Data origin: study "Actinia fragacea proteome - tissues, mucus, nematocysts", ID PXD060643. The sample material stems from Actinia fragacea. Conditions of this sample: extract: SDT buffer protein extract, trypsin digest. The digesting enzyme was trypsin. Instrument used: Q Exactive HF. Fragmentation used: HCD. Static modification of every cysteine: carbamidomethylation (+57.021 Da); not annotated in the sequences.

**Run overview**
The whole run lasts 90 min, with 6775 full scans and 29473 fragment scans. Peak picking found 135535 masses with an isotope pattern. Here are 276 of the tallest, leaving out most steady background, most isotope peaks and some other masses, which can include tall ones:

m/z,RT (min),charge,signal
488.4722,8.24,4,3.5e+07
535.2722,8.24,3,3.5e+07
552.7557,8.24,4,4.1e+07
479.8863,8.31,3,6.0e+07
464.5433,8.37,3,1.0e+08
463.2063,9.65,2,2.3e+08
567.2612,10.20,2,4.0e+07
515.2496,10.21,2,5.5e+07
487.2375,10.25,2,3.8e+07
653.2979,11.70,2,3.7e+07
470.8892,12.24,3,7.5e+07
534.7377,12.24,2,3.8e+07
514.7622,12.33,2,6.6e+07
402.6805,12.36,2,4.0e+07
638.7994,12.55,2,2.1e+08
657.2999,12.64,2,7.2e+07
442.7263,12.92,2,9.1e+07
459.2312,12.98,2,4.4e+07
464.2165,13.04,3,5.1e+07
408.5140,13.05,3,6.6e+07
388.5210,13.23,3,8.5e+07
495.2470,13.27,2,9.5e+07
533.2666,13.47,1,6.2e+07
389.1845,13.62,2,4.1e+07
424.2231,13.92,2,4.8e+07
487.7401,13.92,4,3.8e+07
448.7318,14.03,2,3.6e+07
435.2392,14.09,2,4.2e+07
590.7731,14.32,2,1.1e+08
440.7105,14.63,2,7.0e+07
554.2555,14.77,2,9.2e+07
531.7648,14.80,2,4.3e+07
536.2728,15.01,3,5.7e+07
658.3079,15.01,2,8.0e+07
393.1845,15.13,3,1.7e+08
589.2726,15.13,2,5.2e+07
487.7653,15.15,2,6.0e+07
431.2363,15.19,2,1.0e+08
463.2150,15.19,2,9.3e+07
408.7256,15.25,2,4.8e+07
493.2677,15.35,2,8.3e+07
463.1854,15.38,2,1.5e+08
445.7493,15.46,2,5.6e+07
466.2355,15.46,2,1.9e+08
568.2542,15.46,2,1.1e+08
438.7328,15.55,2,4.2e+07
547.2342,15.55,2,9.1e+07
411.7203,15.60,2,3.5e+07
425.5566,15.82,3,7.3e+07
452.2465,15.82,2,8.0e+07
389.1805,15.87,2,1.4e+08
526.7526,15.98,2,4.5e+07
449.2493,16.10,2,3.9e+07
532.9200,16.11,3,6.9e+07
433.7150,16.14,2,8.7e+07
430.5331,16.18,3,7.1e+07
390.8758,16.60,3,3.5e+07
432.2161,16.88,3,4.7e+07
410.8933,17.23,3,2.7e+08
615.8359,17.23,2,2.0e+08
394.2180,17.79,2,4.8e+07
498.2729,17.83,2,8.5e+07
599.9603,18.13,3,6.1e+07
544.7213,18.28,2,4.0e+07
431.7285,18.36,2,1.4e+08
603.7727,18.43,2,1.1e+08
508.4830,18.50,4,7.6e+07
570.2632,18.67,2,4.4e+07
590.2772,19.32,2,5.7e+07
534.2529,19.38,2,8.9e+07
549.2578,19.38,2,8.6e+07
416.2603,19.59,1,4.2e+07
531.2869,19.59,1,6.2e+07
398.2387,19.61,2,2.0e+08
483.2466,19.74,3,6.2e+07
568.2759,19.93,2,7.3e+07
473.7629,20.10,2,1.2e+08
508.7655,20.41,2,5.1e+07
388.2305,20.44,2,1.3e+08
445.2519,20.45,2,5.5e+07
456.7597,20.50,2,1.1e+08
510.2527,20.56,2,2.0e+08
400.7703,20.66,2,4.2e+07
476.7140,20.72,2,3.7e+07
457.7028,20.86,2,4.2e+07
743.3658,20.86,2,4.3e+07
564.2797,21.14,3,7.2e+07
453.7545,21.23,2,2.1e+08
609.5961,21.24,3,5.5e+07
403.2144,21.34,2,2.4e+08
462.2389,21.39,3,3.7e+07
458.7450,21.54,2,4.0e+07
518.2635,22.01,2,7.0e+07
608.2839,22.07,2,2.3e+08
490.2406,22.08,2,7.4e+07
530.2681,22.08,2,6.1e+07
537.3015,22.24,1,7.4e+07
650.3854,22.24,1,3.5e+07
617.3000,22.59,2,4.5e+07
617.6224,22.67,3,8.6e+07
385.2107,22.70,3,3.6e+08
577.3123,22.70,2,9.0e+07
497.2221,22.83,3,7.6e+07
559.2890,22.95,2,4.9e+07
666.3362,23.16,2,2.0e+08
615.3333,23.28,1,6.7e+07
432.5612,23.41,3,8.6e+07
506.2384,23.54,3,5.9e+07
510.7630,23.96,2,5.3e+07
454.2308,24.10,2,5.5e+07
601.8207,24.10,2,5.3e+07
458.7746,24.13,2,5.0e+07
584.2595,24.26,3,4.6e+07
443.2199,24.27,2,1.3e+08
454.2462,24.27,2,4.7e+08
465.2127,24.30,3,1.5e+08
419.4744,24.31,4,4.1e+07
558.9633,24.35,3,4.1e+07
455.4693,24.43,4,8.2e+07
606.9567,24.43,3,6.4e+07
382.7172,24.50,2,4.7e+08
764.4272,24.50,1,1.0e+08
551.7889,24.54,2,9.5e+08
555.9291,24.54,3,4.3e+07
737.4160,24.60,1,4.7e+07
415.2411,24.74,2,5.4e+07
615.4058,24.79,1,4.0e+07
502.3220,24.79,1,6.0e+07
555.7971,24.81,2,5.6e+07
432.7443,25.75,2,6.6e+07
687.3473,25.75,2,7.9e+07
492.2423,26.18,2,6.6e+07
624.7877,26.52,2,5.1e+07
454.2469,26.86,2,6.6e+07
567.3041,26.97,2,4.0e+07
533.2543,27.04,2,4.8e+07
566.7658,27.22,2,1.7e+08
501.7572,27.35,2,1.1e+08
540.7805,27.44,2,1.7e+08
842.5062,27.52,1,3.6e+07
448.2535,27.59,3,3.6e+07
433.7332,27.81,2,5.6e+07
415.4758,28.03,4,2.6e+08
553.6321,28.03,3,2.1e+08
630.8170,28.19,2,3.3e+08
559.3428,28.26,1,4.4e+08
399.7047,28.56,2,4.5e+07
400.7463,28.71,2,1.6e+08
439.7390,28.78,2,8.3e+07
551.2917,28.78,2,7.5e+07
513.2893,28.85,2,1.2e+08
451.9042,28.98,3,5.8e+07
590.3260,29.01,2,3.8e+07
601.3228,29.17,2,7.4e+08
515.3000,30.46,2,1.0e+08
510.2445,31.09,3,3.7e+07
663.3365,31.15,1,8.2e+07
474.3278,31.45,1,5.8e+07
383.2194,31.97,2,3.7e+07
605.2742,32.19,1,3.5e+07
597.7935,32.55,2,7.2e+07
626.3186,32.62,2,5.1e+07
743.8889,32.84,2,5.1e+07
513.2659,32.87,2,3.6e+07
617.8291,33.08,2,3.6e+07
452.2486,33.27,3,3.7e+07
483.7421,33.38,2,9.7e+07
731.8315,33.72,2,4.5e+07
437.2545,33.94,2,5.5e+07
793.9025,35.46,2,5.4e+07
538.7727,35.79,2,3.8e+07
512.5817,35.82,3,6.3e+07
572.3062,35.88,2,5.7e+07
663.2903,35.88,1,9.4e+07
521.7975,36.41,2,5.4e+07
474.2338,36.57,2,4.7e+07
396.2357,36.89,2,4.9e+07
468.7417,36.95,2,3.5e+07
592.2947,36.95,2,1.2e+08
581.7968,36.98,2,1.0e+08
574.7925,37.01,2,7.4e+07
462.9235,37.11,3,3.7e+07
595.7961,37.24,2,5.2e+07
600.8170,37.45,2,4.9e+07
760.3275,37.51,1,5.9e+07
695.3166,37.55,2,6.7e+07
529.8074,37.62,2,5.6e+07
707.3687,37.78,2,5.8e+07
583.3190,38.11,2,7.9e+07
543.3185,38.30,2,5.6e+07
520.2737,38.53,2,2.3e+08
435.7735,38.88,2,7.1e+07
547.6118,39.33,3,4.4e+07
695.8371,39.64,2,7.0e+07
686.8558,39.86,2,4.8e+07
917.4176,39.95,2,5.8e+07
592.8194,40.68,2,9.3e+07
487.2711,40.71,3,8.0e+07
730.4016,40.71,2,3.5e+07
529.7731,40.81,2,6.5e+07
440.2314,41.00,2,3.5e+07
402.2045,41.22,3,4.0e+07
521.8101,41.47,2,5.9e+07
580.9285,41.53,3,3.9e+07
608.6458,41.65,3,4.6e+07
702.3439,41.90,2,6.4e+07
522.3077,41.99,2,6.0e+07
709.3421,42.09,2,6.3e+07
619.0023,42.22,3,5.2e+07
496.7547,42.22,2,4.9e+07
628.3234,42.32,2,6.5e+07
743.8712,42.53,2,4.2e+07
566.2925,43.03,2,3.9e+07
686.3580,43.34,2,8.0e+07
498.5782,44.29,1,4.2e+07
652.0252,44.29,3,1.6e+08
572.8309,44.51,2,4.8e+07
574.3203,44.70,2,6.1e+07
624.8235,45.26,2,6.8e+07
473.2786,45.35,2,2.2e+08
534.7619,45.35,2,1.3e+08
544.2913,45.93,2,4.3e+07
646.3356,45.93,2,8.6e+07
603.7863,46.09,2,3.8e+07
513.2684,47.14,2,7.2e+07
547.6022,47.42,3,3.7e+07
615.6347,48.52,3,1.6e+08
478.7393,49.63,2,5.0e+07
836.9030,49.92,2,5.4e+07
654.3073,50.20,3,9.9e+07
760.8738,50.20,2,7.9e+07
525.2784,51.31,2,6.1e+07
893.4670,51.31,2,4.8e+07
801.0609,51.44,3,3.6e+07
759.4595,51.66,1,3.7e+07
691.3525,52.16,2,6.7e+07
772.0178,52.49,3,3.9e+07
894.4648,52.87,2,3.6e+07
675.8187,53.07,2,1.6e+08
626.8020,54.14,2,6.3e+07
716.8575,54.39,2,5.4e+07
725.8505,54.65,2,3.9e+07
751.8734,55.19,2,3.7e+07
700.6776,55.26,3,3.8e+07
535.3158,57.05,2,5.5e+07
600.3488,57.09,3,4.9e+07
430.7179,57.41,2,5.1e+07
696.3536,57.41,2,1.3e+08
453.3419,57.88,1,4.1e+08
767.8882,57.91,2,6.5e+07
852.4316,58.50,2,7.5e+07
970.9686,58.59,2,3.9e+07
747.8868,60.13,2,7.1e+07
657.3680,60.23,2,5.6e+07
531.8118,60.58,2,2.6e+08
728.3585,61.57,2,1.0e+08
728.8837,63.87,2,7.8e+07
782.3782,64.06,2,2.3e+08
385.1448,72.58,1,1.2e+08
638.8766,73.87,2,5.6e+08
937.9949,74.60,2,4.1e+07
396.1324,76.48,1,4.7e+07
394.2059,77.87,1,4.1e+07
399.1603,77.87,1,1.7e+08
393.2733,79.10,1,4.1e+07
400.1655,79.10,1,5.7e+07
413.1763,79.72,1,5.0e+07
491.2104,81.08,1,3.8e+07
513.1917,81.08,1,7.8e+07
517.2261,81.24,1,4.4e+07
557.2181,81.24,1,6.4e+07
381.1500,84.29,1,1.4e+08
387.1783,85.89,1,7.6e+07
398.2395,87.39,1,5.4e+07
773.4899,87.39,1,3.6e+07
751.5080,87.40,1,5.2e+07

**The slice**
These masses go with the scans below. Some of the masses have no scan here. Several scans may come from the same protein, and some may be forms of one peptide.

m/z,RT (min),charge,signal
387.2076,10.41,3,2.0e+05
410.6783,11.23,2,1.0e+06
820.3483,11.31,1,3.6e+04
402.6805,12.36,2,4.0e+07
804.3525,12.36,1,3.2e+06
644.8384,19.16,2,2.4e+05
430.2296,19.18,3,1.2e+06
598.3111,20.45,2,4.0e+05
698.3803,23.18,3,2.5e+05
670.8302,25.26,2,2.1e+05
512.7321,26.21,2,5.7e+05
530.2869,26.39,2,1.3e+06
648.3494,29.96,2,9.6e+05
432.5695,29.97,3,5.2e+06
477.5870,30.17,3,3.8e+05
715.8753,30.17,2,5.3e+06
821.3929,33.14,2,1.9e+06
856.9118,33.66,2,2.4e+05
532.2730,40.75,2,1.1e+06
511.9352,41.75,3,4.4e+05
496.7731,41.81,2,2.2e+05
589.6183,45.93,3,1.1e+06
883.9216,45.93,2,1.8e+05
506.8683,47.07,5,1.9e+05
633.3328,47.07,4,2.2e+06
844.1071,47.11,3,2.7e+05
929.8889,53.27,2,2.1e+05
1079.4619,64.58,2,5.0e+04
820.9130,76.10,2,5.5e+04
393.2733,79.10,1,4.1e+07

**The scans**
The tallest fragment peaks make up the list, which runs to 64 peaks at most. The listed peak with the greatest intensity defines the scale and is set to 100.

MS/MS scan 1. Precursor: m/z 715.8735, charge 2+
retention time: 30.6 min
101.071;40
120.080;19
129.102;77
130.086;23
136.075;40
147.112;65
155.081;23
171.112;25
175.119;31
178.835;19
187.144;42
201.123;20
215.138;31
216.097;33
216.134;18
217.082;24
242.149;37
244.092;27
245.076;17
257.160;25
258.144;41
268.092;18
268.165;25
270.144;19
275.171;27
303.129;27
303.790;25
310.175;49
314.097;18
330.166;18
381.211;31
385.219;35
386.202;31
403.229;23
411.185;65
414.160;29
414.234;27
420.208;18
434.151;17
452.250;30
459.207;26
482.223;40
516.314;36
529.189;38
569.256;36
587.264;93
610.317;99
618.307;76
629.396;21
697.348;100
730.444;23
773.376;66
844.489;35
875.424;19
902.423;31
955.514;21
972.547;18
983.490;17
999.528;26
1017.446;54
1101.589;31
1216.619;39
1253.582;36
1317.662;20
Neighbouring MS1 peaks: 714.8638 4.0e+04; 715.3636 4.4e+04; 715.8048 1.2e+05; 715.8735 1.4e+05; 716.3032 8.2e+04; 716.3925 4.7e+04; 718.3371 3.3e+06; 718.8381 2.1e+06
Peak identities: 147.112 -> y1, 275.171 -> y2, 403.229 -> y3, 516.314 -> y4, 629.396 -> y5, 730.444 -> y6, 844.489 -> y7, 972.547 -> y8, 1101.589 -> y9, 1216.619 -> y10, 1317.662 -> y11, 215.138 -> b2, 330.166 -> b3, 459.207 -> b4, 587.264 -> b5, 129.102 -> y1-H2O, 130.086 -> y1-NH3, 257.160 -> y2-H2O, 258.144 -> y2-NH3, 385.219 -> y3-H2O, 386.202 -> y3-NH3, 414.234 -> y7-NH3²⁺, 955.514 -> y8-NH3, 569.256 -> b5-H2O, 187.144 -> a2, 101.071 -> Q immonium
Interpretation: LTDEQNTLLQQK
Posterior probability: 99%
Source protein: GRIP and coiled-coil domain-containing protein 2-like (LOC116301995, A0A6P8IJG5, Actinia tenebrosa)

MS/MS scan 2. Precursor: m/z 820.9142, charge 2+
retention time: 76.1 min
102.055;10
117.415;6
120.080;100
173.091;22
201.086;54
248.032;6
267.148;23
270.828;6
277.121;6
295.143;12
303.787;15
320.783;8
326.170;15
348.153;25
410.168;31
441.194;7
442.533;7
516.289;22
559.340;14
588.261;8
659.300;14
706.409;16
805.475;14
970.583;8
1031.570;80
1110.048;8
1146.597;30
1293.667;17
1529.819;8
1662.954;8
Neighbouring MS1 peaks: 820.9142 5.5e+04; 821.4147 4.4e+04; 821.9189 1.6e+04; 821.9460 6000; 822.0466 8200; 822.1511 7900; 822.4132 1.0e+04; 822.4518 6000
Peak identities: no assignments
Interpretation: no peptide assigned

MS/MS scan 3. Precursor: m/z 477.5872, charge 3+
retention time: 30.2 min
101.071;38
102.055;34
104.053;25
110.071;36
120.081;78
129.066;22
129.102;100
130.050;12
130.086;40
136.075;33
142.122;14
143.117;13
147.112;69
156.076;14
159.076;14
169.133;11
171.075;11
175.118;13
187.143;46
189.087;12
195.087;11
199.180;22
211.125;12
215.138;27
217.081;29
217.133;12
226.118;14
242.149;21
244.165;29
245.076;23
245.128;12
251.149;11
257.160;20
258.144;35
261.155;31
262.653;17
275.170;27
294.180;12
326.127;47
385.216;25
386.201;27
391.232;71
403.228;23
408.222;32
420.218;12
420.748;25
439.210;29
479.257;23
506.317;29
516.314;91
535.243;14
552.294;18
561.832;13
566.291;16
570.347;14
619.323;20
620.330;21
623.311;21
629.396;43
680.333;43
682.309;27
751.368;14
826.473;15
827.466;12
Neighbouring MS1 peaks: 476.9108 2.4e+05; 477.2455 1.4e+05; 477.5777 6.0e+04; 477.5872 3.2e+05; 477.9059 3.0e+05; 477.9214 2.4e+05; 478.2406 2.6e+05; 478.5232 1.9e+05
Same neutral mass as scan 1, in a different charge state and at about the same time. The peaks in common include scan 1's b2, y1, y2, y3, y4 and y5.
Peak identities: 147.112 -> y1, 275.170 -> y2, 403.228 -> y3, 516.314 -> y4, 629.396 -> y5, 215.138 -> b2, 129.102 -> y1-H2O, 130.086 -> y1-NH3, 257.160 -> y2-H2O, 258.144 -> y2-NH3, 385.216 -> y3-H2O, 386.201 -> y3-NH3, 826.473 -> y7-H2O, 827.466 -> y7-NH3, 187.143 -> a2, 101.071 -> Q immonium, 102.055 -> E immonium
Interpretation: LTDEQNTLLQQK
Posterior probability: 99%
Source protein: GRIP and coiled-coil domain-containing protein 2-like (LOC116301995, A0A6P8IJG5, Actinia tenebrosa)

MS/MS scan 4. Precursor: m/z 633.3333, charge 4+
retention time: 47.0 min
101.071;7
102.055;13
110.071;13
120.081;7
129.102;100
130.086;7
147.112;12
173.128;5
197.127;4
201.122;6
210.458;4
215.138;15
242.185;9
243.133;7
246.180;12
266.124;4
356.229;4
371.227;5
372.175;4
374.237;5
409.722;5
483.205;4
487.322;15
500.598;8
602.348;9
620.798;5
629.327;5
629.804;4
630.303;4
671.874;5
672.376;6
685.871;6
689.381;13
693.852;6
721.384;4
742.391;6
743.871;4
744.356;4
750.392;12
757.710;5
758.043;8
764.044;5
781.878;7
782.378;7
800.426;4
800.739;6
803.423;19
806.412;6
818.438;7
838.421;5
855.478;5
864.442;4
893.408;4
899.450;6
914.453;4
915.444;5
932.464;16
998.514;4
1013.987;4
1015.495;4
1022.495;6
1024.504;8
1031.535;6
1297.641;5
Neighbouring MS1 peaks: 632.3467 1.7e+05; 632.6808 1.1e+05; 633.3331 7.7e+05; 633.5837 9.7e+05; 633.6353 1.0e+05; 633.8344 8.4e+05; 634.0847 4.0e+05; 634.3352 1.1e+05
Peak identities: 147.112 -> y1, 246.180 -> y2, 374.237 -> y3, 487.322 -> y4, 602.348 -> y5, 689.381 -> y6, 803.423 -> y7, 932.464 -> y8, 1031.535 -> y9, 1297.641 -> y11, 781.878 -> y13²⁺, 838.421 -> y14²⁺, 806.412 -> y20³⁺, 242.185 -> b2, 371.227 -> b3, 742.391 -> b6, 855.478 -> b7, 685.871 -> b11²⁺, 750.392 -> b12²⁺, 500.598 -> b12³⁺, 864.442 -> b14²⁺, 1022.495 -> b17²⁺, 129.102 -> y1-H2O, 130.086 -> y1-NH3, 356.229 -> y3-H2O, 914.453 -> y8-H2O, 915.444 -> y8-NH3, 1015.495 -> y17-NH3²⁺, 1013.987 -> b17-NH3²⁺, 215.138 -> int. EL-CO, 243.133 -> int. EL, 266.124 -> int. HQ, 372.175 -> int. ELE, 101.071 -> Q immonium, 102.055 -> E immonium, 110.071 -> H immonium, 782.378 -> y13²⁺ 13C
Interpretation: IKELEELLHQHEVENSDLQVK
Posterior probability: 99%
Source protein: GRIP and coiled-coil domain-containing protein 2-like (LOC116301995, A0A6P8IJG5, Actinia tenebrosa)

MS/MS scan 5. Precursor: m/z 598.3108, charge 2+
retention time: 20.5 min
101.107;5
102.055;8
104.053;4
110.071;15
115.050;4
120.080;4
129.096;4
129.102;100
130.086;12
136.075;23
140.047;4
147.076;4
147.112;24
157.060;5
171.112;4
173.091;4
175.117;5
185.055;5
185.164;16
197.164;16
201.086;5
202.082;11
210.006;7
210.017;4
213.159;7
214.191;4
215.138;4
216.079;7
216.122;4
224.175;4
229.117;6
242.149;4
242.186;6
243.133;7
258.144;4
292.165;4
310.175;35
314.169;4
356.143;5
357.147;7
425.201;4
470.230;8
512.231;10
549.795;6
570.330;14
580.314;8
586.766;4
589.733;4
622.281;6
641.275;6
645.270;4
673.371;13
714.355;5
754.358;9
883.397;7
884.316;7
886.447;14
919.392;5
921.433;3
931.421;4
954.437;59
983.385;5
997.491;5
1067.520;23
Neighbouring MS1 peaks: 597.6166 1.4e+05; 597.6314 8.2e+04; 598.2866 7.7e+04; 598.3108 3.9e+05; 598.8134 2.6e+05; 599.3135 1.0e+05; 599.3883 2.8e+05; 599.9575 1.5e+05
Peak identities: no assignments
Interpretation: none found

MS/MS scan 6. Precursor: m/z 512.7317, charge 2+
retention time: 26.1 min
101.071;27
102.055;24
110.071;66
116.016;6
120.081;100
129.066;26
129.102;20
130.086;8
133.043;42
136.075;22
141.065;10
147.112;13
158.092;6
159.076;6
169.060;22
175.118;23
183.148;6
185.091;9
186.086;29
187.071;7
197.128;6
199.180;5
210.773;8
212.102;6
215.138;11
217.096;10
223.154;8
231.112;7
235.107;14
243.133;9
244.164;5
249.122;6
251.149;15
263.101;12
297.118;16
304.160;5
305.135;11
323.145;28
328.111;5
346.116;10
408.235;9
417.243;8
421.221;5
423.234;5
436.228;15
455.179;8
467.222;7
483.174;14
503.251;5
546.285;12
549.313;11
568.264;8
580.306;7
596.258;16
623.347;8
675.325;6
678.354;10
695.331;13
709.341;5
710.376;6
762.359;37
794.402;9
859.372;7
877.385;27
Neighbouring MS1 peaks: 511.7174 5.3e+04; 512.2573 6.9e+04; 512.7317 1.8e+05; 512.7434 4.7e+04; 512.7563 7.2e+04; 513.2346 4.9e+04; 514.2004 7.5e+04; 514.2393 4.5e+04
Peak identities: 175.118 -> y1, 304.160 -> y2, 417.243 -> y3, 546.285 -> y4, 675.325 -> y5, 762.359 -> y6, 877.385 -> y7, 263.101 -> b2, 158.092 -> y1-NH3, 859.372 -> y7-H2O, 235.107 -> a2, 102.055 -> E immonium, 120.081 -> F immonium
Interpretation: FDSEELER
Posterior probability: 99%
Source protein: GRIP and coiled-coil domain-containing protein 2-like (LOC116301995, A0A6P8IJG5, Actinia tenebrosa)

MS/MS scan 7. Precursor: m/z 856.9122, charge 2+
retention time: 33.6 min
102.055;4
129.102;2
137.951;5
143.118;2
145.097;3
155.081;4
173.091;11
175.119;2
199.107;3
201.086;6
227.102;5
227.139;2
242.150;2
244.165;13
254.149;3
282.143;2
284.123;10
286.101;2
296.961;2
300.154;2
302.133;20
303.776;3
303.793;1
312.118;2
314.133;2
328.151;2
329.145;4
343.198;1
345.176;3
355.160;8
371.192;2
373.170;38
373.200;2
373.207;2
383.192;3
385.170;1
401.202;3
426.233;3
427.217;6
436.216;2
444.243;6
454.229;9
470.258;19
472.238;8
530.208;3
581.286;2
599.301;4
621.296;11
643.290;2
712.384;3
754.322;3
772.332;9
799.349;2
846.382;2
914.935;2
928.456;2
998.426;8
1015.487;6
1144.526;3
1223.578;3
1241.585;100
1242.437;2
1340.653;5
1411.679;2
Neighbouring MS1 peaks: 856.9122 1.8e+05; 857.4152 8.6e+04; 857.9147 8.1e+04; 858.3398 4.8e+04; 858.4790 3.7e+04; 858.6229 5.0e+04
Peak identities: 244.165 -> y2, 373.207 -> y3, 470.258 -> y4, 599.301 -> y5, 712.384 -> y6, 928.456 -> y8, 1015.487 -> y9, 1144.526 -> y10, 1241.585 -> y11, 621.296 -> y11²⁺, 1340.653 -> y12, 1411.679 -> y13, 173.091 -> b2, 302.133 -> b3, 373.170 -> b4, 472.238 -> b5, 129.102 -> y1-H2O, 227.139 -> y2-NH3, 581.286 -> y5-H2O, 1223.578 -> y11-H2O, 155.081 -> b2-H2O, 284.123 -> b3-H2O, 355.160 -> b4-H2O, 454.229 -> b5-H2O, 145.097 -> a2, 345.176 -> a4, 444.243 -> a5, 199.107 -> int. PE-CO, 201.086 -> int. EA, 227.102 -> int. PE, 282.143 -> int. EAV-H2O, 300.154 -> int. EAV, 314.133 -> int. PES, 401.202 -> int. TEAV, 530.208 -> int. PESSE, 643.290 -> int. PESSEL, 102.055 -> E immonium
Interpretation: ATEAVPESSELEPEPK
Posterior probability: 99%
Source protein: Secreted acidic protein 1A-like isoform X1 (LOC116296529, A0A6P8HVI0, Actinia tenebrosa)

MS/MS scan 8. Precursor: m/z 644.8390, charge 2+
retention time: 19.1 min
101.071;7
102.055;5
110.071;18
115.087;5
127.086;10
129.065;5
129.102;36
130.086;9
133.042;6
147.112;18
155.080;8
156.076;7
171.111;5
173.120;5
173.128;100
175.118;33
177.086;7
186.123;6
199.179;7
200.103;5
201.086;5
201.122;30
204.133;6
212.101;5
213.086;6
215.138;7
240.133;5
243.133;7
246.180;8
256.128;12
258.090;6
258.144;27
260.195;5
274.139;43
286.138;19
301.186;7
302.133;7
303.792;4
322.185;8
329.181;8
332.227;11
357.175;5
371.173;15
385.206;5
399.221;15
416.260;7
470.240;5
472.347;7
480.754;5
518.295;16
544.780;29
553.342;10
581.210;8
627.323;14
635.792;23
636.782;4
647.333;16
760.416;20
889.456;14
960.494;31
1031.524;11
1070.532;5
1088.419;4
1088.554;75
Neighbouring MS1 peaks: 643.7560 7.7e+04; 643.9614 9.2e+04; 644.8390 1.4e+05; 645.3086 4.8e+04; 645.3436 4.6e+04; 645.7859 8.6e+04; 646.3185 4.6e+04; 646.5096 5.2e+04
Peak identities: 147.112 -> y1, 204.133 -> y2, 332.227 -> y3, 518.295 -> y5, 647.333 -> y6, 760.416 -> y7, 889.456 -> y8, 960.494 -> y9, 480.754 -> y9²⁺, 1031.524 -> y10, 1088.554 -> y11, 544.780 -> y11²⁺, 201.122 -> b2, 258.144 -> b3, 329.181 -> b4, 129.102 -> y1-H2O, 130.086 -> y1-NH3, 186.123 -> y2-H2O, 240.133 -> b3-H2O, 173.128 -> a2, 301.186 -> a4, 101.071 -> int. GA-CO, 129.065 -> int. GA, 171.111 -> int. IG, 200.103 -> int. GAA, 201.086 -> int. AE, 215.138 -> int. EL-CO, 243.133 -> int. EL, 385.206 -> int. AAEL, 102.055 -> E immonium
Interpretation: SIGAAELEGEKGK
Posterior probability: 99%
Source protein: GRIP and coiled-coil domain-containing protein 2-like (LOC116301995, A0A6P8IJG5, Actinia tenebrosa)

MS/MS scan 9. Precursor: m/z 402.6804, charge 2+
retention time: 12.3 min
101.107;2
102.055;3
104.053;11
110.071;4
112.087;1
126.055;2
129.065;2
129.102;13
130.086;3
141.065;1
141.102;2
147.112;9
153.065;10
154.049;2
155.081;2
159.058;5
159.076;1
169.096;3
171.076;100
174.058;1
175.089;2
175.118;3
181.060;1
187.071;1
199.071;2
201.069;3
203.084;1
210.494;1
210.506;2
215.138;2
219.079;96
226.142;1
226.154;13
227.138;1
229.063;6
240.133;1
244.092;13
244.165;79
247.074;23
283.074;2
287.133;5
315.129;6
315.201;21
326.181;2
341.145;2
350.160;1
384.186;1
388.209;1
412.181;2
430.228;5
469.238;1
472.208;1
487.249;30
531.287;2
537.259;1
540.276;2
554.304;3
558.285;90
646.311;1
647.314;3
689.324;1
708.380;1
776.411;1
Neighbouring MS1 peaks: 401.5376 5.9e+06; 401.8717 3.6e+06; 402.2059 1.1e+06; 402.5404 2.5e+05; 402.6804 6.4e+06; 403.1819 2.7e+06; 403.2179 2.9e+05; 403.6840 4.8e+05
Peak identities: 147.112 -> y1, 244.165 -> y2, 315.201 -> y3, 430.228 -> y4, 487.249 -> y5, 558.285 -> y6, 689.324 -> y7, 247.074 -> b2, 129.102 -> y1-H2O, 130.086 -> y1-NH3, 226.154 -> y2-H2O, 227.138 -> y2-NH3, 469.238 -> y5-H2O, 540.276 -> y6-H2O, 229.063 -> b2-H2O, 219.079 -> a2, 129.065 -> int. AG, 141.102 -> int. AP-CO, 159.076 -> int. DA-CO, 169.096 -> int. AP, 175.089 -> int. MA-CO, 187.071 -> int. DA, 203.084 -> int. MA, 244.092 -> int. AGD, 315.129 -> int. AGDA, 341.145 -> int. GDAP, 101.107 -> K immonium, 104.053 -> M immonium
Interpretation: DMAGDAPK
Posterior probability: 99%
Source protein: Secreted acidic protein 1A-like isoform X1 (LOC116296529, A0A6P8HVI0, Actinia tenebrosa)

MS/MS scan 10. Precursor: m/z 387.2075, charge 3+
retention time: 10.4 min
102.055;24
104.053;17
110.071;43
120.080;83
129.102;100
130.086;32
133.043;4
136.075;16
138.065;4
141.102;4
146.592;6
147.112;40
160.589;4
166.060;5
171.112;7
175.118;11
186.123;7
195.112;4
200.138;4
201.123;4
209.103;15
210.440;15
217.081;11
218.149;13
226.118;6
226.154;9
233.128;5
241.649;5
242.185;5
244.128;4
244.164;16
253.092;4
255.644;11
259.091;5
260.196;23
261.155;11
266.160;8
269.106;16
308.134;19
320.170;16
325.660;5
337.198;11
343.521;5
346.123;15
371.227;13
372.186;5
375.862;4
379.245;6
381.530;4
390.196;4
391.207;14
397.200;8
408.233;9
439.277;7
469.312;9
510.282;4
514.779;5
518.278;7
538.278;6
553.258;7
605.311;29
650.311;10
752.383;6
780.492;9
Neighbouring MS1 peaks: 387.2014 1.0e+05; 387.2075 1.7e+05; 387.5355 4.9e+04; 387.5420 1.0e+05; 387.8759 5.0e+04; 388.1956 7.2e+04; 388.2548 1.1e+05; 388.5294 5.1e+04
Peak identities: 147.112 -> y1, 260.196 -> y2, 518.278 -> y4, 605.311 -> y5, 752.383 -> y6, 200.138 -> b2, 337.198 -> b3, 408.233 -> b4, 129.102 -> y1-H2O, 130.086 -> y1-NH3, 242.185 -> y2-H2O, 371.227 -> y3-H2O, 320.170 -> b3-NH3, 160.589 -> b3-NH3²⁺, 391.207 -> b4-NH3, 538.278 -> b5-NH3, 381.530 -> prec-NH3³⁺, 209.103 -> int. AH, 217.081 -> int. SE, 259.091 -> int. EE, 346.123 -> int. SEE, 102.055 -> E immonium, 110.071 -> H immonium, 120.080 -> F immonium
Interpretation: KAHAFSEEIK
Posterior probability: 99%
Source protein: GRIP and coiled-coil domain-containing protein 2-like (LOC116301995, A0A6P8IJG5, Actinia tenebrosa)

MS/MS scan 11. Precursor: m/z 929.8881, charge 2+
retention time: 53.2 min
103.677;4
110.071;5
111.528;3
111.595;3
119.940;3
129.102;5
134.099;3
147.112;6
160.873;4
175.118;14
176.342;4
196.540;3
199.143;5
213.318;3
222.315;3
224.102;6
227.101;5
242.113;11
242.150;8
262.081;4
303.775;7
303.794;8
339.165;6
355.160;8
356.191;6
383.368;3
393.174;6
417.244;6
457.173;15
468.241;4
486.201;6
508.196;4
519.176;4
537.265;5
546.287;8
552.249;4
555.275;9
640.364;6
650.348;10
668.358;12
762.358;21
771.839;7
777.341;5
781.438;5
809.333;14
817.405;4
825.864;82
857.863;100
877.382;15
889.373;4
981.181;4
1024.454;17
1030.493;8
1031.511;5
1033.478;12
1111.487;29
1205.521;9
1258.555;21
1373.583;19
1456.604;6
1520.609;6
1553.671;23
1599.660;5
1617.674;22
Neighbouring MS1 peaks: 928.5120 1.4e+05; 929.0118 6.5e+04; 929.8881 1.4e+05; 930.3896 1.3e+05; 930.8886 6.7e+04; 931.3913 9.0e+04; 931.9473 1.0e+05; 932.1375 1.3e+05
Relative to scan 6, the neutral mass is about 834.31 Da heavier. The peaks in common include scan 6's y1, y3, y4, y6 and y7.
Peak identities: 175.118 -> y1, 417.244 -> y3, 546.287 -> y4, 762.358 -> y6, 877.382 -> y7, 1024.454 -> y8, 1111.487 -> y9, 1258.555 -> y10, 1373.583 -> y11, 1520.609 -> y12, 1617.674 -> y13, 809.333 -> y13²⁺, 857.863 -> y14²⁺, 242.113 -> b3, 339.165 -> b4, 486.201 -> b5, 1553.671 -> y13-CH4SO, 1599.660 -> y13-H2O, 777.341 -> y13-CH4SO²⁺, 825.864 -> y14-CH4SO²⁺, 224.102 -> b3-H2O, 457.173 -> int. PPM(ox)D
Interpretation: SGPPM(ox)DFSFDSEELER
Posterior probability: 90%
Other contenders: SGPP(ox)MDFSFDSEELER [5%]
Too few site-determining ions to place the modification firmly.
Source protein: GRIP and coiled-coil domain-containing protein 2-like (LOC116301995, A0A6P8IJG5, Actinia tenebrosa)

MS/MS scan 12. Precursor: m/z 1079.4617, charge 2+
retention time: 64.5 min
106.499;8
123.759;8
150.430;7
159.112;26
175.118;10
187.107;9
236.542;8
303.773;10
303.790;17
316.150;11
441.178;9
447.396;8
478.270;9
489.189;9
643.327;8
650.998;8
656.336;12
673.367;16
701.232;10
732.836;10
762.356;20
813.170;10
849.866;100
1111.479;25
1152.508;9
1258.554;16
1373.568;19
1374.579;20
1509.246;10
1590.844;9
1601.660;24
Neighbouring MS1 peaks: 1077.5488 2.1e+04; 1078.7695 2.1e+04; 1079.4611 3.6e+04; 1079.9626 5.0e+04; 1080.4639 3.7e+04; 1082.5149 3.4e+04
Relative to scan 11, this peptide measures about 299.15 Da heavier. The peaks in common include scan 11's y1, y6, y9, y10 and y11.
Peak identities: 175.118 -> y1, 762.356 -> y6, 1111.479 -> y9, 1258.554 -> y10, 1373.568 -> y11, 1601.660 -> y13, 849.866 -> y14²⁺, 187.107 -> b2, 316.150 -> b3, 159.112 -> a2, 441.178 -> int. PPMD, 1374.579 -> y11 13C
Interpretation: SVESGPPMDFSFDSEELER
Posterior probability: 99%
Source protein: GRIP and coiled-coil domain-containing protein 2-like (LOC116301995, A0A6P8IJG5, Actinia tenebrosa)

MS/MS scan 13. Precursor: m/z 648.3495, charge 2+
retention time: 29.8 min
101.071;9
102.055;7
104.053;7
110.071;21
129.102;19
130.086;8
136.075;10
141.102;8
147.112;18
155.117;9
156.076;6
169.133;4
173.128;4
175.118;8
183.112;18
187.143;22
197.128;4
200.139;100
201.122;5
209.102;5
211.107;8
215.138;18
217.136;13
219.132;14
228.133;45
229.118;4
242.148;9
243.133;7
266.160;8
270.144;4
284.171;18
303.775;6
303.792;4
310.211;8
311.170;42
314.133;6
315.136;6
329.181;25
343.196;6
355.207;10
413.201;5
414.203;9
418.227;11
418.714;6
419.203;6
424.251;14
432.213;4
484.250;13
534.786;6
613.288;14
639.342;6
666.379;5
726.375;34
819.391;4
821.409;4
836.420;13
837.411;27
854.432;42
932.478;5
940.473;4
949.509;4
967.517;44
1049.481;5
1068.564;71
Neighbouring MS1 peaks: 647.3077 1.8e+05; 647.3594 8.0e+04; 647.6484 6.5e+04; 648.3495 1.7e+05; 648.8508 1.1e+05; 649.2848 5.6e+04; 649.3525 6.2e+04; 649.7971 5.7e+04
Peak identities: 147.112 -> y1, 284.171 -> y2, 355.207 -> y3, 484.250 -> y4, 613.288 -> y5, 726.375 -> y6, 854.432 -> y7, 967.517 -> y8, 1068.564 -> y9, 534.786 -> y9²⁺, 228.133 -> b2, 329.181 -> b3, 129.102 -> y1-H2O, 130.086 -> y1-NH3, 266.160 -> y2-H2O, 836.420 -> y7-H2O, 837.411 -> y7-NH3, 418.714 -> y7-H2O²⁺, 419.203 -> y7-NH3²⁺, 949.509 -> y8-H2O, 211.107 -> b2-NH3, 311.170 -> b3-H2O, 424.251 -> b4-H2O, 666.379 -> b6-NH3, 200.139 -> a2, 639.342 -> prec-H2O²⁺, 187.143 -> int. LT-CO, 197.128 -> int. LT-H2O, 209.102 -> int. AH, 215.138 -> int. LT, 242.148 -> int. IQ, 243.133 -> int. LE, 343.196 -> int. TIQ, 101.071 -> Q immonium, 102.055 -> E immonium, 110.071 -> H immonium
Interpretation: NLTIQLEEAHK
Posterior probability: 99%
Source protein: GRIP and coiled-coil domain-containing protein 2-like (LOC116301995, A0A6P8IJG5, Actinia tenebrosa)

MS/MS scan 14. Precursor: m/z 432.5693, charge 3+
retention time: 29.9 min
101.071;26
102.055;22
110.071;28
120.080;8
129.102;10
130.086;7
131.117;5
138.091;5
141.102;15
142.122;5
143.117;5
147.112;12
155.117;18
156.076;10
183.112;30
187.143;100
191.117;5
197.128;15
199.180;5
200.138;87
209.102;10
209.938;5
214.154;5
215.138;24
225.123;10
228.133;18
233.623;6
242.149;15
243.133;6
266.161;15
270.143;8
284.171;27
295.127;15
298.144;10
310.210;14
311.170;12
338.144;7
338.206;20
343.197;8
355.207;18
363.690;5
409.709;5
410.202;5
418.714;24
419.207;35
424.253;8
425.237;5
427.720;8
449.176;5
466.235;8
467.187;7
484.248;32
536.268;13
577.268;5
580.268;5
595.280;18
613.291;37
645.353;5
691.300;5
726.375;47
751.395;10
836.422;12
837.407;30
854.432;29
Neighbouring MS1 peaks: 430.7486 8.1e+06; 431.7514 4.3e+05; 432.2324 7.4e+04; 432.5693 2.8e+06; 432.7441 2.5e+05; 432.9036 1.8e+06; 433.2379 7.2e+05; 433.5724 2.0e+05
The same neutral mass as scan 13, at another charge and at about the same time. Recurring here: that scan's b2, y1, y2, y3, y4, y5, y6 and y7.
Peak identities: 147.112 -> y1, 284.171 -> y2, 355.207 -> y3, 484.248 -> y4, 613.291 -> y5, 726.375 -> y6, 363.690 -> y6²⁺, 854.432 -> y7, 427.720 -> y7²⁺, 228.133 -> b2, 129.102 -> y1-H2O, 130.086 -> y1-NH3, 266.161 -> y2-H2O, 466.235 -> y4-H2O, 233.623 -> y4-H2O²⁺, 595.280 -> y5-H2O, 298.144 -> y5-H2O²⁺, 836.422 -> y7-H2O, 837.407 -> y7-NH3, 418.714 -> y7-H2O²⁺, 419.207 -> y7-NH3²⁺, 311.170 -> b3-H2O, 424.253 -> b4-H2O, 425.237 -> b4-NH3, 200.138 -> a2, 187.143 -> int. LT-CO, 197.128 -> int. LT-H2O, 209.102 -> int. AH, 214.154 -> int. IQ-CO, 215.138 -> int. LT, 225.123 -> int. LE-H2O, 242.149 -> int. IQ, 243.133 -> int. LE, 338.144 -> int. EAH, 343.197 -> int. TIQ, 467.187 -> int. EEAH, 101.071 -> Q immonium, 102.055 -> E immonium, 110.071 -> H immonium
Interpretation: NLTIQLEEAHK
Posterior probability: 99%
Source protein: GRIP and coiled-coil domain-containing protein 2-like (LOC116301995, A0A6P8IJG5, Actinia tenebrosa)

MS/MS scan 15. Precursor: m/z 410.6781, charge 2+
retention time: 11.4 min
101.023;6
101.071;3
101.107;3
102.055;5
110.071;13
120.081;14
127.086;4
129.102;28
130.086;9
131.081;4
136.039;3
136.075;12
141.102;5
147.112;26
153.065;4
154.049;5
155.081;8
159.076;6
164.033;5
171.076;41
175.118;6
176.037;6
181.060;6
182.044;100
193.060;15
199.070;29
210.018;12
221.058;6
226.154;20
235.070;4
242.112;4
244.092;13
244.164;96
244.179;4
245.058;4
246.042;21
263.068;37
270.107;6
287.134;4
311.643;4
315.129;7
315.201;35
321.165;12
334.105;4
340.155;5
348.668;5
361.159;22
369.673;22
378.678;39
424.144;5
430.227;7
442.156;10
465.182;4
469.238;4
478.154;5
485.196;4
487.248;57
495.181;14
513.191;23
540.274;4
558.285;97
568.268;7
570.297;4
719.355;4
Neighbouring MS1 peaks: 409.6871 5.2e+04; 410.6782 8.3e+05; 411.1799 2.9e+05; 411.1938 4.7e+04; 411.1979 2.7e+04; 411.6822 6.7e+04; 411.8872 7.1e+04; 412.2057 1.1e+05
Against scan 9, the neutral mass is about 16.00 Da heavier. Shared peaks include that scan's y1, y2, y3, y4, y5 and y6. Moved by the same mass: that scan's b2 to 263.068.
Peak identities: 147.112 -> y1, 244.164 -> y2, 315.201 -> y3, 430.227 -> y4, 487.248 -> y5, 558.285 -> y6, 263.068 -> b2, 334.105 -> b3, 129.102 -> y1-H2O, 130.086 -> y1-NH3, 226.154 -> y2-H2O, 469.238 -> y5-H2O, 540.274 -> y6-H2O, 199.070 -> b2-CH4SO, 245.058 -> b2-H2O, 270.107 -> b3-CH4SO, 442.156 -> b5-CH4SO, 513.191 -> b6-CH4SO, 235.070 -> a2, 378.678 -> prec-CH4SO²⁺, 244.092 -> int. AGD, 315.129 -> int. AGDA, 101.107 -> K immonium
Interpretation: DM(ox)AGDAPK
Posterior probability: 99%
Source protein: Secreted acidic protein 1A-like isoform X1 (LOC116296529, A0A6P8HVI0, Actinia tenebrosa)

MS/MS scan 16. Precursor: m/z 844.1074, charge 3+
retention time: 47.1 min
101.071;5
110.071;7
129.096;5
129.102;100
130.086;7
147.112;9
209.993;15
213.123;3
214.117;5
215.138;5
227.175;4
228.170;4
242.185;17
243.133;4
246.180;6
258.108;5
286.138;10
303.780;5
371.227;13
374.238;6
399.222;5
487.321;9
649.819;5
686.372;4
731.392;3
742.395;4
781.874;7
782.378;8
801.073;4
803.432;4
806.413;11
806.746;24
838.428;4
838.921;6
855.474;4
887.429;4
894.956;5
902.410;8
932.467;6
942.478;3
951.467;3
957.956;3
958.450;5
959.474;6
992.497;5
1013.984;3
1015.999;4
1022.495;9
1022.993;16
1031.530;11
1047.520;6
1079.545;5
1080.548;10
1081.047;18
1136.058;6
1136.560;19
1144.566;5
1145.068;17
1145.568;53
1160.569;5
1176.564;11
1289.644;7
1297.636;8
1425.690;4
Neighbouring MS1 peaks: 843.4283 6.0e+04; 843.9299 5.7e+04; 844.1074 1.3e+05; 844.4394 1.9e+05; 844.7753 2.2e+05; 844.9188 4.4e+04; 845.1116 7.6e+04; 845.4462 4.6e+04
The same neutral mass as scan 4, at another charge and at about the same time. Shared peaks include that scan's y4, y7, y8, y9, y11, y13²⁺, y14²⁺ and y20³⁺.
Peak identities: 147.112 -> y1, 246.180 -> y2, 374.238 -> y3, 487.321 -> y4, 803.432 -> y7, 932.467 -> y8, 1031.530 -> y9, 1160.569 -> y10, 1297.636 -> y11, 1425.690 -> y12, 781.874 -> y13²⁺, 838.428 -> y14²⁺, 894.956 -> y15²⁺, 959.474 -> y16²⁺, 1080.548 -> y18²⁺, 1145.068 -> y19²⁺, 806.413 -> y20³⁺, 242.185 -> b2, 371.227 -> b3, 742.395 -> b6, 855.474 -> b7, 1022.495 -> b17²⁺, 129.102 -> y1-H2O, 130.086 -> y1-NH3, 228.170 -> y2-H2O, 1136.058 -> y19-H2O²⁺, 1136.560 -> y19-NH3²⁺, 1013.984 -> b17-NH3²⁺, 101.071 -> Q immonium, 110.071 -> H immonium, 782.378 -> y13²⁺ 13C, 806.746 -> y20³⁺ 13C, 1022.993 -> b17²⁺ 13C, 1081.047 -> y18²⁺ 13C
Interpretation: IKELEELLHQHEVENSDLQVK
Posterior probability: 99%
Source protein: GRIP and coiled-coil domain-containing protein 2-like (LOC116301995, A0A6P8IJG5, Actinia tenebrosa)

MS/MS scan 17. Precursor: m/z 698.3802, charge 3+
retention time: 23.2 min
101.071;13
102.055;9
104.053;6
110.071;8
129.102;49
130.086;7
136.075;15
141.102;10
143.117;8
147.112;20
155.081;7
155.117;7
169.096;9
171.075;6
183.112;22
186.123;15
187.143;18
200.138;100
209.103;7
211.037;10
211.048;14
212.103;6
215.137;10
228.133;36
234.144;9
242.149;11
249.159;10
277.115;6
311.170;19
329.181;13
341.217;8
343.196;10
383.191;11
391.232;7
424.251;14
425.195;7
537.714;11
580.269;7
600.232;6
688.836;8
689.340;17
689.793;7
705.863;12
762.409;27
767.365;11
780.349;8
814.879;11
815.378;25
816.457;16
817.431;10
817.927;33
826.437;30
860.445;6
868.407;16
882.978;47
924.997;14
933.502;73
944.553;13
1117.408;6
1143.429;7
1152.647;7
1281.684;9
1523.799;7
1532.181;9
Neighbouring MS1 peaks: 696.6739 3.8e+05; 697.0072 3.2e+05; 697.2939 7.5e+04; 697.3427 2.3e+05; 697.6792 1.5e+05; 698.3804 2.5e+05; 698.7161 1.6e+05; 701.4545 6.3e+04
Relative to scan 14, the neutral mass is about 797.43 Da heavier. Shared peaks include that scan's b2 and y1. Shifted by that mass, divided by the ion's charge: scan 14's y3 to 1152.647 (y10 here), y4 to 1281.684 (y11 here), y6 to 1523.799 (y13 here), y6²⁺ to 762.409 (y13²⁺ here), y7²⁺ to 826.437 (y14²⁺ here).
Peak identities: 147.112 -> y1, 816.457 -> y7, 944.553 -> y8, 1152.647 -> y10, 1281.684 -> y11, 705.863 -> y12²⁺, 1523.799 -> y13, 762.409 -> y13²⁺, 826.437 -> y14²⁺, 882.978 -> y15²⁺, 933.502 -> y16²⁺, 228.133 -> b2, 329.181 -> b3, 129.102 -> y1-H2O, 130.086 -> y1-NH3, 817.431 -> y14-H2O²⁺, 817.927 -> y14-NH3²⁺, 924.997 -> y16-NH3²⁺, 311.170 -> b3-H2O, 424.251 -> b4-H2O, 200.138 -> a2, 186.123 -> int. KG, 187.143 -> int. LT-CO, 209.103 -> int. AH, 215.137 -> int. LT, 242.149 -> int. IQ, 343.196 -> int. TIQ, 101.071 -> Q immonium, 102.055 -> E immonium, 110.071 -> H immonium
Interpretation: NLTIQLEEAHKGNEQLKK
Posterior probability: 99%
Source protein: GRIP and coiled-coil domain-containing protein 2-like (LOC116301995, A0A6P8IJG5, Actinia tenebrosa)

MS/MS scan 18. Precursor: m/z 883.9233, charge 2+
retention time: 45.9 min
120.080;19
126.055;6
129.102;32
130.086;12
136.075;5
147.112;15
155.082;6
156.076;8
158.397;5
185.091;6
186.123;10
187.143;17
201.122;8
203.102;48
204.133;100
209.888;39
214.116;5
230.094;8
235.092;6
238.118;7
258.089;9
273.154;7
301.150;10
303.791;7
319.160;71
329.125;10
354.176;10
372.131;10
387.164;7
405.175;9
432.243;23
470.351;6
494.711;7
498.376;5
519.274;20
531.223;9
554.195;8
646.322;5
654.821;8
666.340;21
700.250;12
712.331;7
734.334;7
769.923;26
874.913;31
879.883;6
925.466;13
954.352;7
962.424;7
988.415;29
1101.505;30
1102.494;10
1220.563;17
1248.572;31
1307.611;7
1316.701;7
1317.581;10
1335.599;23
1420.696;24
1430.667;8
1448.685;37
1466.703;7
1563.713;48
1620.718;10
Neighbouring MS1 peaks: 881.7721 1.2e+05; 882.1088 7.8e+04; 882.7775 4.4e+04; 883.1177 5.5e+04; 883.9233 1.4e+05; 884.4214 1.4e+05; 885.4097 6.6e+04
Peak identities: 147.112 -> y1, 204.133 -> y2, 319.160 -> y3, 432.243 -> y4, 519.274 -> y5, 666.340 -> y6, 654.821 -> y11²⁺, 712.331 -> y12²⁺, 988.415 -> b8, 494.711 -> b8²⁺, 1101.505 -> b9, 1248.572 -> b10, 1335.599 -> b11, 1448.685 -> b12, 1563.713 -> b13, 1620.718 -> b14, 129.102 -> y1-H2O, 130.086 -> y1-NH3, 186.123 -> y2-H2O, 301.150 -> y3-H2O, 1317.581 -> b11-H2O, 1430.667 -> b12-H2O, 187.143 -> a2, 1307.611 -> a11, 1420.696 -> a12, 874.913 -> prec-H2O²⁺, 201.122 -> int. SL, 120.080 -> F immonium
Interpretation: TIEDRDEEIFSLN(deam)GK
Posterior probability: 99%
Source protein: GRIP and coiled-coil domain-containing protein 2-like (LOC116301995, A0A6P8IJG5, Actinia tenebrosa)

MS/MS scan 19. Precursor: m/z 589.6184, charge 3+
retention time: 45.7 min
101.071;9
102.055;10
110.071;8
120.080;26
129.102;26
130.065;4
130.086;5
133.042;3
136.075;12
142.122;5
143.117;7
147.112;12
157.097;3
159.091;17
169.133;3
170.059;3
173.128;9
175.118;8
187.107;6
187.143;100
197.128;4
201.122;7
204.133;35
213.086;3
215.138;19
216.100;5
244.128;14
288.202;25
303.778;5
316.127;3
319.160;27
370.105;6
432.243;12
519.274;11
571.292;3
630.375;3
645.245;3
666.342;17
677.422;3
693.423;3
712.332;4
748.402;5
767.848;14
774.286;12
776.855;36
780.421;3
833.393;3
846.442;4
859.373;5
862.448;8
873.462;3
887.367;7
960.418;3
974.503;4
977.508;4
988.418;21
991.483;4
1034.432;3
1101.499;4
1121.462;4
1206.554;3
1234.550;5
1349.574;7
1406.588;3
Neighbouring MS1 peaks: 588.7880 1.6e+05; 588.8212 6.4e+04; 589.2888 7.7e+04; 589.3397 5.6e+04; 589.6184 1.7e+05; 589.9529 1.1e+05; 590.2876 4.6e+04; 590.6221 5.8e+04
The same neutral mass as scan 18, at another charge and at about the same time. The peaks in common include scan 18's b9, y1, y2, y3, y4, y5, y6 and y12²⁺.
Peak identities: 147.112 -> y1, 204.133 -> y2, 319.160 -> y3, 432.243 -> y4, 519.274 -> y5, 666.342 -> y6, 712.332 -> y12²⁺, 776.855 -> y13²⁺, 833.393 -> y14²⁺, 215.138 -> b2, 859.373 -> b7, 988.418 -> b8, 1101.499 -> b9, 129.102 -> y1-H2O, 130.086 -> y1-NH3, 187.107 -> y2-NH3, 767.848 -> y13-H2O²⁺, 197.128 -> b2-H2O, 187.143 -> a2, 960.418 -> a8, 173.128 -> int. SL-CO, 201.122 -> int. SL, 102.055 -> E immonium, 120.080 -> F immonium
Interpretation: TIEDRDEEIFSLN(deam)GK
Posterior probability: 99%
Source protein: GRIP and coiled-coil domain-containing protein 2-like (LOC116301995, A0A6P8IJG5, Actinia tenebrosa)

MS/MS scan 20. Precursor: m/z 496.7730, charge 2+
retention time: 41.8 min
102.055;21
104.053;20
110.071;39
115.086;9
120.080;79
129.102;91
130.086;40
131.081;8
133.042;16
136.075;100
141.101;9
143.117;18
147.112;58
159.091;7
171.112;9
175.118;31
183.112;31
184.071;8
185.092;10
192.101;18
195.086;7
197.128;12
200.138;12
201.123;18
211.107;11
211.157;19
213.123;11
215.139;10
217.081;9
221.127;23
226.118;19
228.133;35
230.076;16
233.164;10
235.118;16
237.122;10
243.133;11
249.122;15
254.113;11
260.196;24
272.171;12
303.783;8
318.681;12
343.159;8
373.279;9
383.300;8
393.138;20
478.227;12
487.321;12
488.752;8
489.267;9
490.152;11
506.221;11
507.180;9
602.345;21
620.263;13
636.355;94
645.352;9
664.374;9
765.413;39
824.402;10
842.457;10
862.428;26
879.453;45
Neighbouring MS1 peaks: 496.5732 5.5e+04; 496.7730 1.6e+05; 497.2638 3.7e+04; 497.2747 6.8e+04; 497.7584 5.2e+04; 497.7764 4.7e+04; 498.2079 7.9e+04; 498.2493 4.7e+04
Peak identities: 147.112 -> y1, 260.196 -> y2, 373.279 -> y3, 487.321 -> y4, 602.345 -> y5, 765.413 -> y6, 879.453 -> y7, 228.133 -> b2, 506.221 -> b4, 620.263 -> b5, 129.102 -> y1-H2O, 130.086 -> y1-NH3, 862.428 -> y7-NH3, 211.107 -> b2-NH3, 200.138 -> a2, 478.227 -> a4, 343.159 -> int. DNL, 393.138 -> int. NYD, 507.180 -> int. NYDN, 136.075 -> Y immonium
Interpretation: LNYDNLLK
Posterior probability: 99%
Source protein: GRIP and coiled-coil domain-containing protein 2-like (LOC116301995, A0A6P8IJG5, Actinia tenebrosa)

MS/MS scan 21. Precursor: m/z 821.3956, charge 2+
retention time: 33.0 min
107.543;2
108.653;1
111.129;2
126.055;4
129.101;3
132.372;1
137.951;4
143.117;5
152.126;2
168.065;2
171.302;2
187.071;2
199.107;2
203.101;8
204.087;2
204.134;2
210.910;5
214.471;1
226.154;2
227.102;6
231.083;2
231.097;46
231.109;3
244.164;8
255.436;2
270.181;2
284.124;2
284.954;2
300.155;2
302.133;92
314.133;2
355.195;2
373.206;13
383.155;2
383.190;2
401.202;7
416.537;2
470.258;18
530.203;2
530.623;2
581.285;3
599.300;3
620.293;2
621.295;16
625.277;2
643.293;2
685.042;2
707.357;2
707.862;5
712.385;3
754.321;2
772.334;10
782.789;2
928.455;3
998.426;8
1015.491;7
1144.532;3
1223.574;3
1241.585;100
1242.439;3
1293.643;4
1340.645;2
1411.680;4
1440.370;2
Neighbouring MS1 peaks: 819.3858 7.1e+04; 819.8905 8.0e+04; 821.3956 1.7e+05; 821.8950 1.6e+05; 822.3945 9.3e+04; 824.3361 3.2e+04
Against scan 7, the neutral mass is about 71.03 Da lighter. Recurring here: scan 7's y6, y8, y9, y10, y11, y11²⁺, y12 and y13. Moved by the same mass: scan 7's b3 to 231.097 (b2 here), b4 to 302.133 (b3 here), b5 to 401.202 (b4 here).
Peak identities: 244.164 -> y2, 373.206 -> y3, 470.258 -> y4, 599.300 -> y5, 712.385 -> y6, 928.455 -> y8, 1015.491 -> y9, 1144.532 -> y10, 1241.585 -> y11, 621.295 -> y11²⁺, 1340.645 -> y12, 1411.680 -> y13, 231.097 -> b2, 302.133 -> b3, 401.202 -> b4, 129.101 -> y1-H2O, 226.154 -> y2-H2O, 355.195 -> y3-H2O, 581.285 -> y5-H2O, 1223.574 -> y11-H2O, 284.124 -> b3-H2O, 383.190 -> b4-H2O, 203.101 -> a2, 199.107 -> int. PE-CO, 227.102 -> int. PE, 300.155 -> int. EAV, 314.133 -> int. PES, 530.203 -> int. PESSE, 643.293 -> int. PESSEL
Interpretation: TEAVPESSELEPEPK
Posterior probability: 99%
Source protein: Secreted acidic protein 1A-like isoform X1 (LOC116296529, A0A6P8HVI0, Actinia tenebrosa)

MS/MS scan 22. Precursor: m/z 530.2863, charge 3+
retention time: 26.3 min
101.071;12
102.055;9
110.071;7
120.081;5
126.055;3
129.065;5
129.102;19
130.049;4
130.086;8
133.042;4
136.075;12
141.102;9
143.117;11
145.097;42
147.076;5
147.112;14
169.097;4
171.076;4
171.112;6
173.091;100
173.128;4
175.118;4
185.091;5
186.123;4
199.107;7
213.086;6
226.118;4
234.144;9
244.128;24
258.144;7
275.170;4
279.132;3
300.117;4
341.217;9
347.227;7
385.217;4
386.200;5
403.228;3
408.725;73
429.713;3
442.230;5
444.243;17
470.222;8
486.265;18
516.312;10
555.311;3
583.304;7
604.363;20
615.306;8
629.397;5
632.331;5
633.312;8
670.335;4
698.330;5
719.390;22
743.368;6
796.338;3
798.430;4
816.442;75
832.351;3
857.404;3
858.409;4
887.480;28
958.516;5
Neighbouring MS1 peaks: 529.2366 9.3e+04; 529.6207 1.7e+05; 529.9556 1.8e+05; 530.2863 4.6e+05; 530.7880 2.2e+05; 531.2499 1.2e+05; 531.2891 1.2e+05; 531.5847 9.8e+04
Peak identities: 147.112 -> y1, 275.170 -> y2, 403.228 -> y3, 516.312 -> y4, 629.397 -> y5, 186.123 -> b3²⁺, 486.265 -> b4, 615.306 -> b5, 743.368 -> b6, 857.404 -> b7, 129.102 -> y1-H2O, 130.086 -> y1-NH3, 258.144 -> y2-NH3, 385.217 -> y3-H2O, 386.200 -> y3-NH3, 101.071 -> Q immonium, 102.055 -> E immonium, 858.409 -> b7 13C
Interpretation: RLTDEQNTLLQQK isolated at M+2
Posterior probability: 90%
Source protein: GRIP and coiled-coil domain-containing protein 2-like (LOC116301995, A0A6P8IJG5, Actinia tenebrosa)

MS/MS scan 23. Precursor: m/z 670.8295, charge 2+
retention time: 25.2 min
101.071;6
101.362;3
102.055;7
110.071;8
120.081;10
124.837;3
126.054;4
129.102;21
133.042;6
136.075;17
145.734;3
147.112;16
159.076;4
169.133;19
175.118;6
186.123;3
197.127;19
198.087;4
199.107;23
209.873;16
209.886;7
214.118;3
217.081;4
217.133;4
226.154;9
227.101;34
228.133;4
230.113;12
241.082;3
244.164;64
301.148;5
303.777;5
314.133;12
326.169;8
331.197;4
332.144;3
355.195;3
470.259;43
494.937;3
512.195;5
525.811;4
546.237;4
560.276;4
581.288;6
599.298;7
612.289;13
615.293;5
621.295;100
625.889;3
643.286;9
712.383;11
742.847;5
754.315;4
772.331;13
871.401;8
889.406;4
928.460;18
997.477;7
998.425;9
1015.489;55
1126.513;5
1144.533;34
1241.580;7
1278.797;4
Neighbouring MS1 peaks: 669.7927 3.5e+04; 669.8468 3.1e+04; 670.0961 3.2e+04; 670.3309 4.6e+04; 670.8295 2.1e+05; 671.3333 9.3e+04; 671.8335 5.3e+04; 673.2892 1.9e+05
Compared with scan 21, the neutral mass is about 301.13 Da lighter. The peaks in common include scan 21's y4, y5, y6, y8, y9, y10, y11 and y11²⁺.
Peak identities: 147.112 -> y1, 244.164 -> y2, 470.259 -> y4, 599.298 -> y5, 712.383 -> y6, 928.460 -> y8, 1015.489 -> y9, 1144.533 -> y10, 1241.580 -> y11, 621.295 -> y11²⁺, 197.127 -> b2, 326.169 -> b3, 871.401 -> b8, 129.102 -> y1-H2O, 226.154 -> y2-H2O, 355.195 -> y3-H2O, 581.288 -> y5-H2O, 997.477 -> y9-H2O, 1126.513 -> y10-H2O, 612.289 -> y11-H2O²⁺, 169.133 -> a2, 199.107 -> int. PE-CO, 217.081 -> int. ES, 227.101 -> int. PE, 314.133 -> int. PES, 643.286 -> int. PESSEL, 102.055 -> E immonium
Interpretation: VPESSELEPEPK
Posterior probability: 99%
Source protein: Secreted acidic protein 1A-like isoform X1 (LOC116296529, A0A6P8HVI0, Actinia tenebrosa)

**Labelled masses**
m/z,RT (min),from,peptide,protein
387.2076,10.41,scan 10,KAHAFSEEIK,GRIP and coiled-coil domain-containing protein 2-like (A0A6P8IJG5)
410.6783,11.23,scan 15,DM(ox)AGDAPK,Secreted acidic protein 1A-like isoform X1 (A0A6P8HVI0)
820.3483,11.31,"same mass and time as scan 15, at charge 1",DM(ox)AGDAPK,Secreted acidic protein 1A-like isoform X1 (A0A6P8HVI0)
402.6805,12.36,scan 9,DMAGDAPK,Secreted acidic protein 1A-like isoform X1 (A0A6P8HVI0)
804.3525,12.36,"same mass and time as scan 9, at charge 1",DMAGDAPK,Secreted acidic protein 1A-like isoform X1 (A0A6P8HVI0)
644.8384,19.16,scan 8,SIGAAELEGEKGK,GRIP and coiled-coil domain-containing protein 2-like (A0A6P8IJG5)
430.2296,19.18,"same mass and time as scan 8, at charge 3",SIGAAELEGEKGK,GRIP and coiled-coil domain-containing protein 2-like (A0A6P8IJG5)
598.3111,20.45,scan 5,unknown,-
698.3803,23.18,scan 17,NLTIQLEEAHKGNEQLKK,GRIP and coiled-coil domain-containing protein 2-like (A0A6P8IJG5)
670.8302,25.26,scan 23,VPESSELEPEPK,Secreted acidic protein 1A-like isoform X1 (A0A6P8HVI0)
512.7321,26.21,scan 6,FDSEELER,GRIP and coiled-coil domain-containing protein 2-like (A0A6P8IJG5)
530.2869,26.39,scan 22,RLTDEQNTLLQQK isolated at M+2,GRIP and coiled-coil domain-containing protein 2-like (A0A6P8IJG5)
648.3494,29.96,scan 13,NLTIQLEEAHK,GRIP and coiled-coil domain-containing protein 2-like (A0A6P8IJG5)
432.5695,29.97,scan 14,NLTIQLEEAHK,GRIP and coiled-coil domain-containing protein 2-like (A0A6P8IJG5)
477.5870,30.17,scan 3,LTDEQNTLLQQK,GRIP and coiled-coil domain-containing protein 2-like (A0A6P8IJG5)
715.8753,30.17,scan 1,LTDEQNTLLQQK,GRIP and coiled-coil domain-containing protein 2-like (A0A6P8IJG5)
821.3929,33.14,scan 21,TEAVPESSELEPEPK,Secreted acidic protein 1A-like isoform X1 (A0A6P8HVI0)
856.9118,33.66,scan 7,ATEAVPESSELEPEPK,Secreted acidic protein 1A-like isoform X1 (A0A6P8HVI0)
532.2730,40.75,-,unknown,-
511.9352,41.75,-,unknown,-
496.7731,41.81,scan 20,LNYDNLLK,GRIP and coiled-coil domain-containing protein 2-like (A0A6P8IJG5)
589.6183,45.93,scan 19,TIEDRDEEIFSLN(deam)GK,GRIP and coiled-coil domain-containing protein 2-like (A0A6P8IJG5)
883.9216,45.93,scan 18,TIEDRDEEIFSLN(deam)GK,GRIP and coiled-coil domain-containing protein 2-like (A0A6P8IJG5)
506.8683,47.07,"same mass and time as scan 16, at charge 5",IKELEELLHQHEVENSDLQVK,GRIP and coiled-coil domain-containing protein 2-like (A0A6P8IJG5)
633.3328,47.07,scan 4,IKELEELLHQHEVENSDLQVK,GRIP and coiled-coil domain-containing protein 2-like (A0A6P8IJG5)
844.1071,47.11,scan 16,IKELEELLHQHEVENSDLQVK,GRIP and coiled-coil domain-containing protein 2-like (A0A6P8IJG5)
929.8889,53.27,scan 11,SGPPM(ox)DFSFDSEELER (site uncertain),GRIP and coiled-coil domain-containing protein 2-like (A0A6P8IJG5)
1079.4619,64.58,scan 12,SVESGPPMDFSFDSEELER,GRIP and coiled-coil domain-containing protein 2-like (A0A6P8IJG5)
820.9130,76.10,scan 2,unknown,-
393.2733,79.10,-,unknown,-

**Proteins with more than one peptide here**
- Scans 1, 3, 4, 6, 8, 10, 11, 12, 13, 14, 16, 17, 18, 19, 20 and 22: 12 peptides of GRIP and coiled-coil domain-containing protein 2-like (LOC116301995, A0A6P8IJG5, Actinia tenebrosa). These scans cover residues 145-154, 249-256, 308-326, 331-351, 374-386, 396-413, 435-449 and 514-526 of its 2836 residues.
- Scans 7, 9, 15, 21 and 23: 4 peptides of Secreted acidic protein 1A-like isoform X1 (LOC116296529, A0A6P8HVI0, Actinia tenebrosa). These scans cover residues 35-58 of its 316 residues.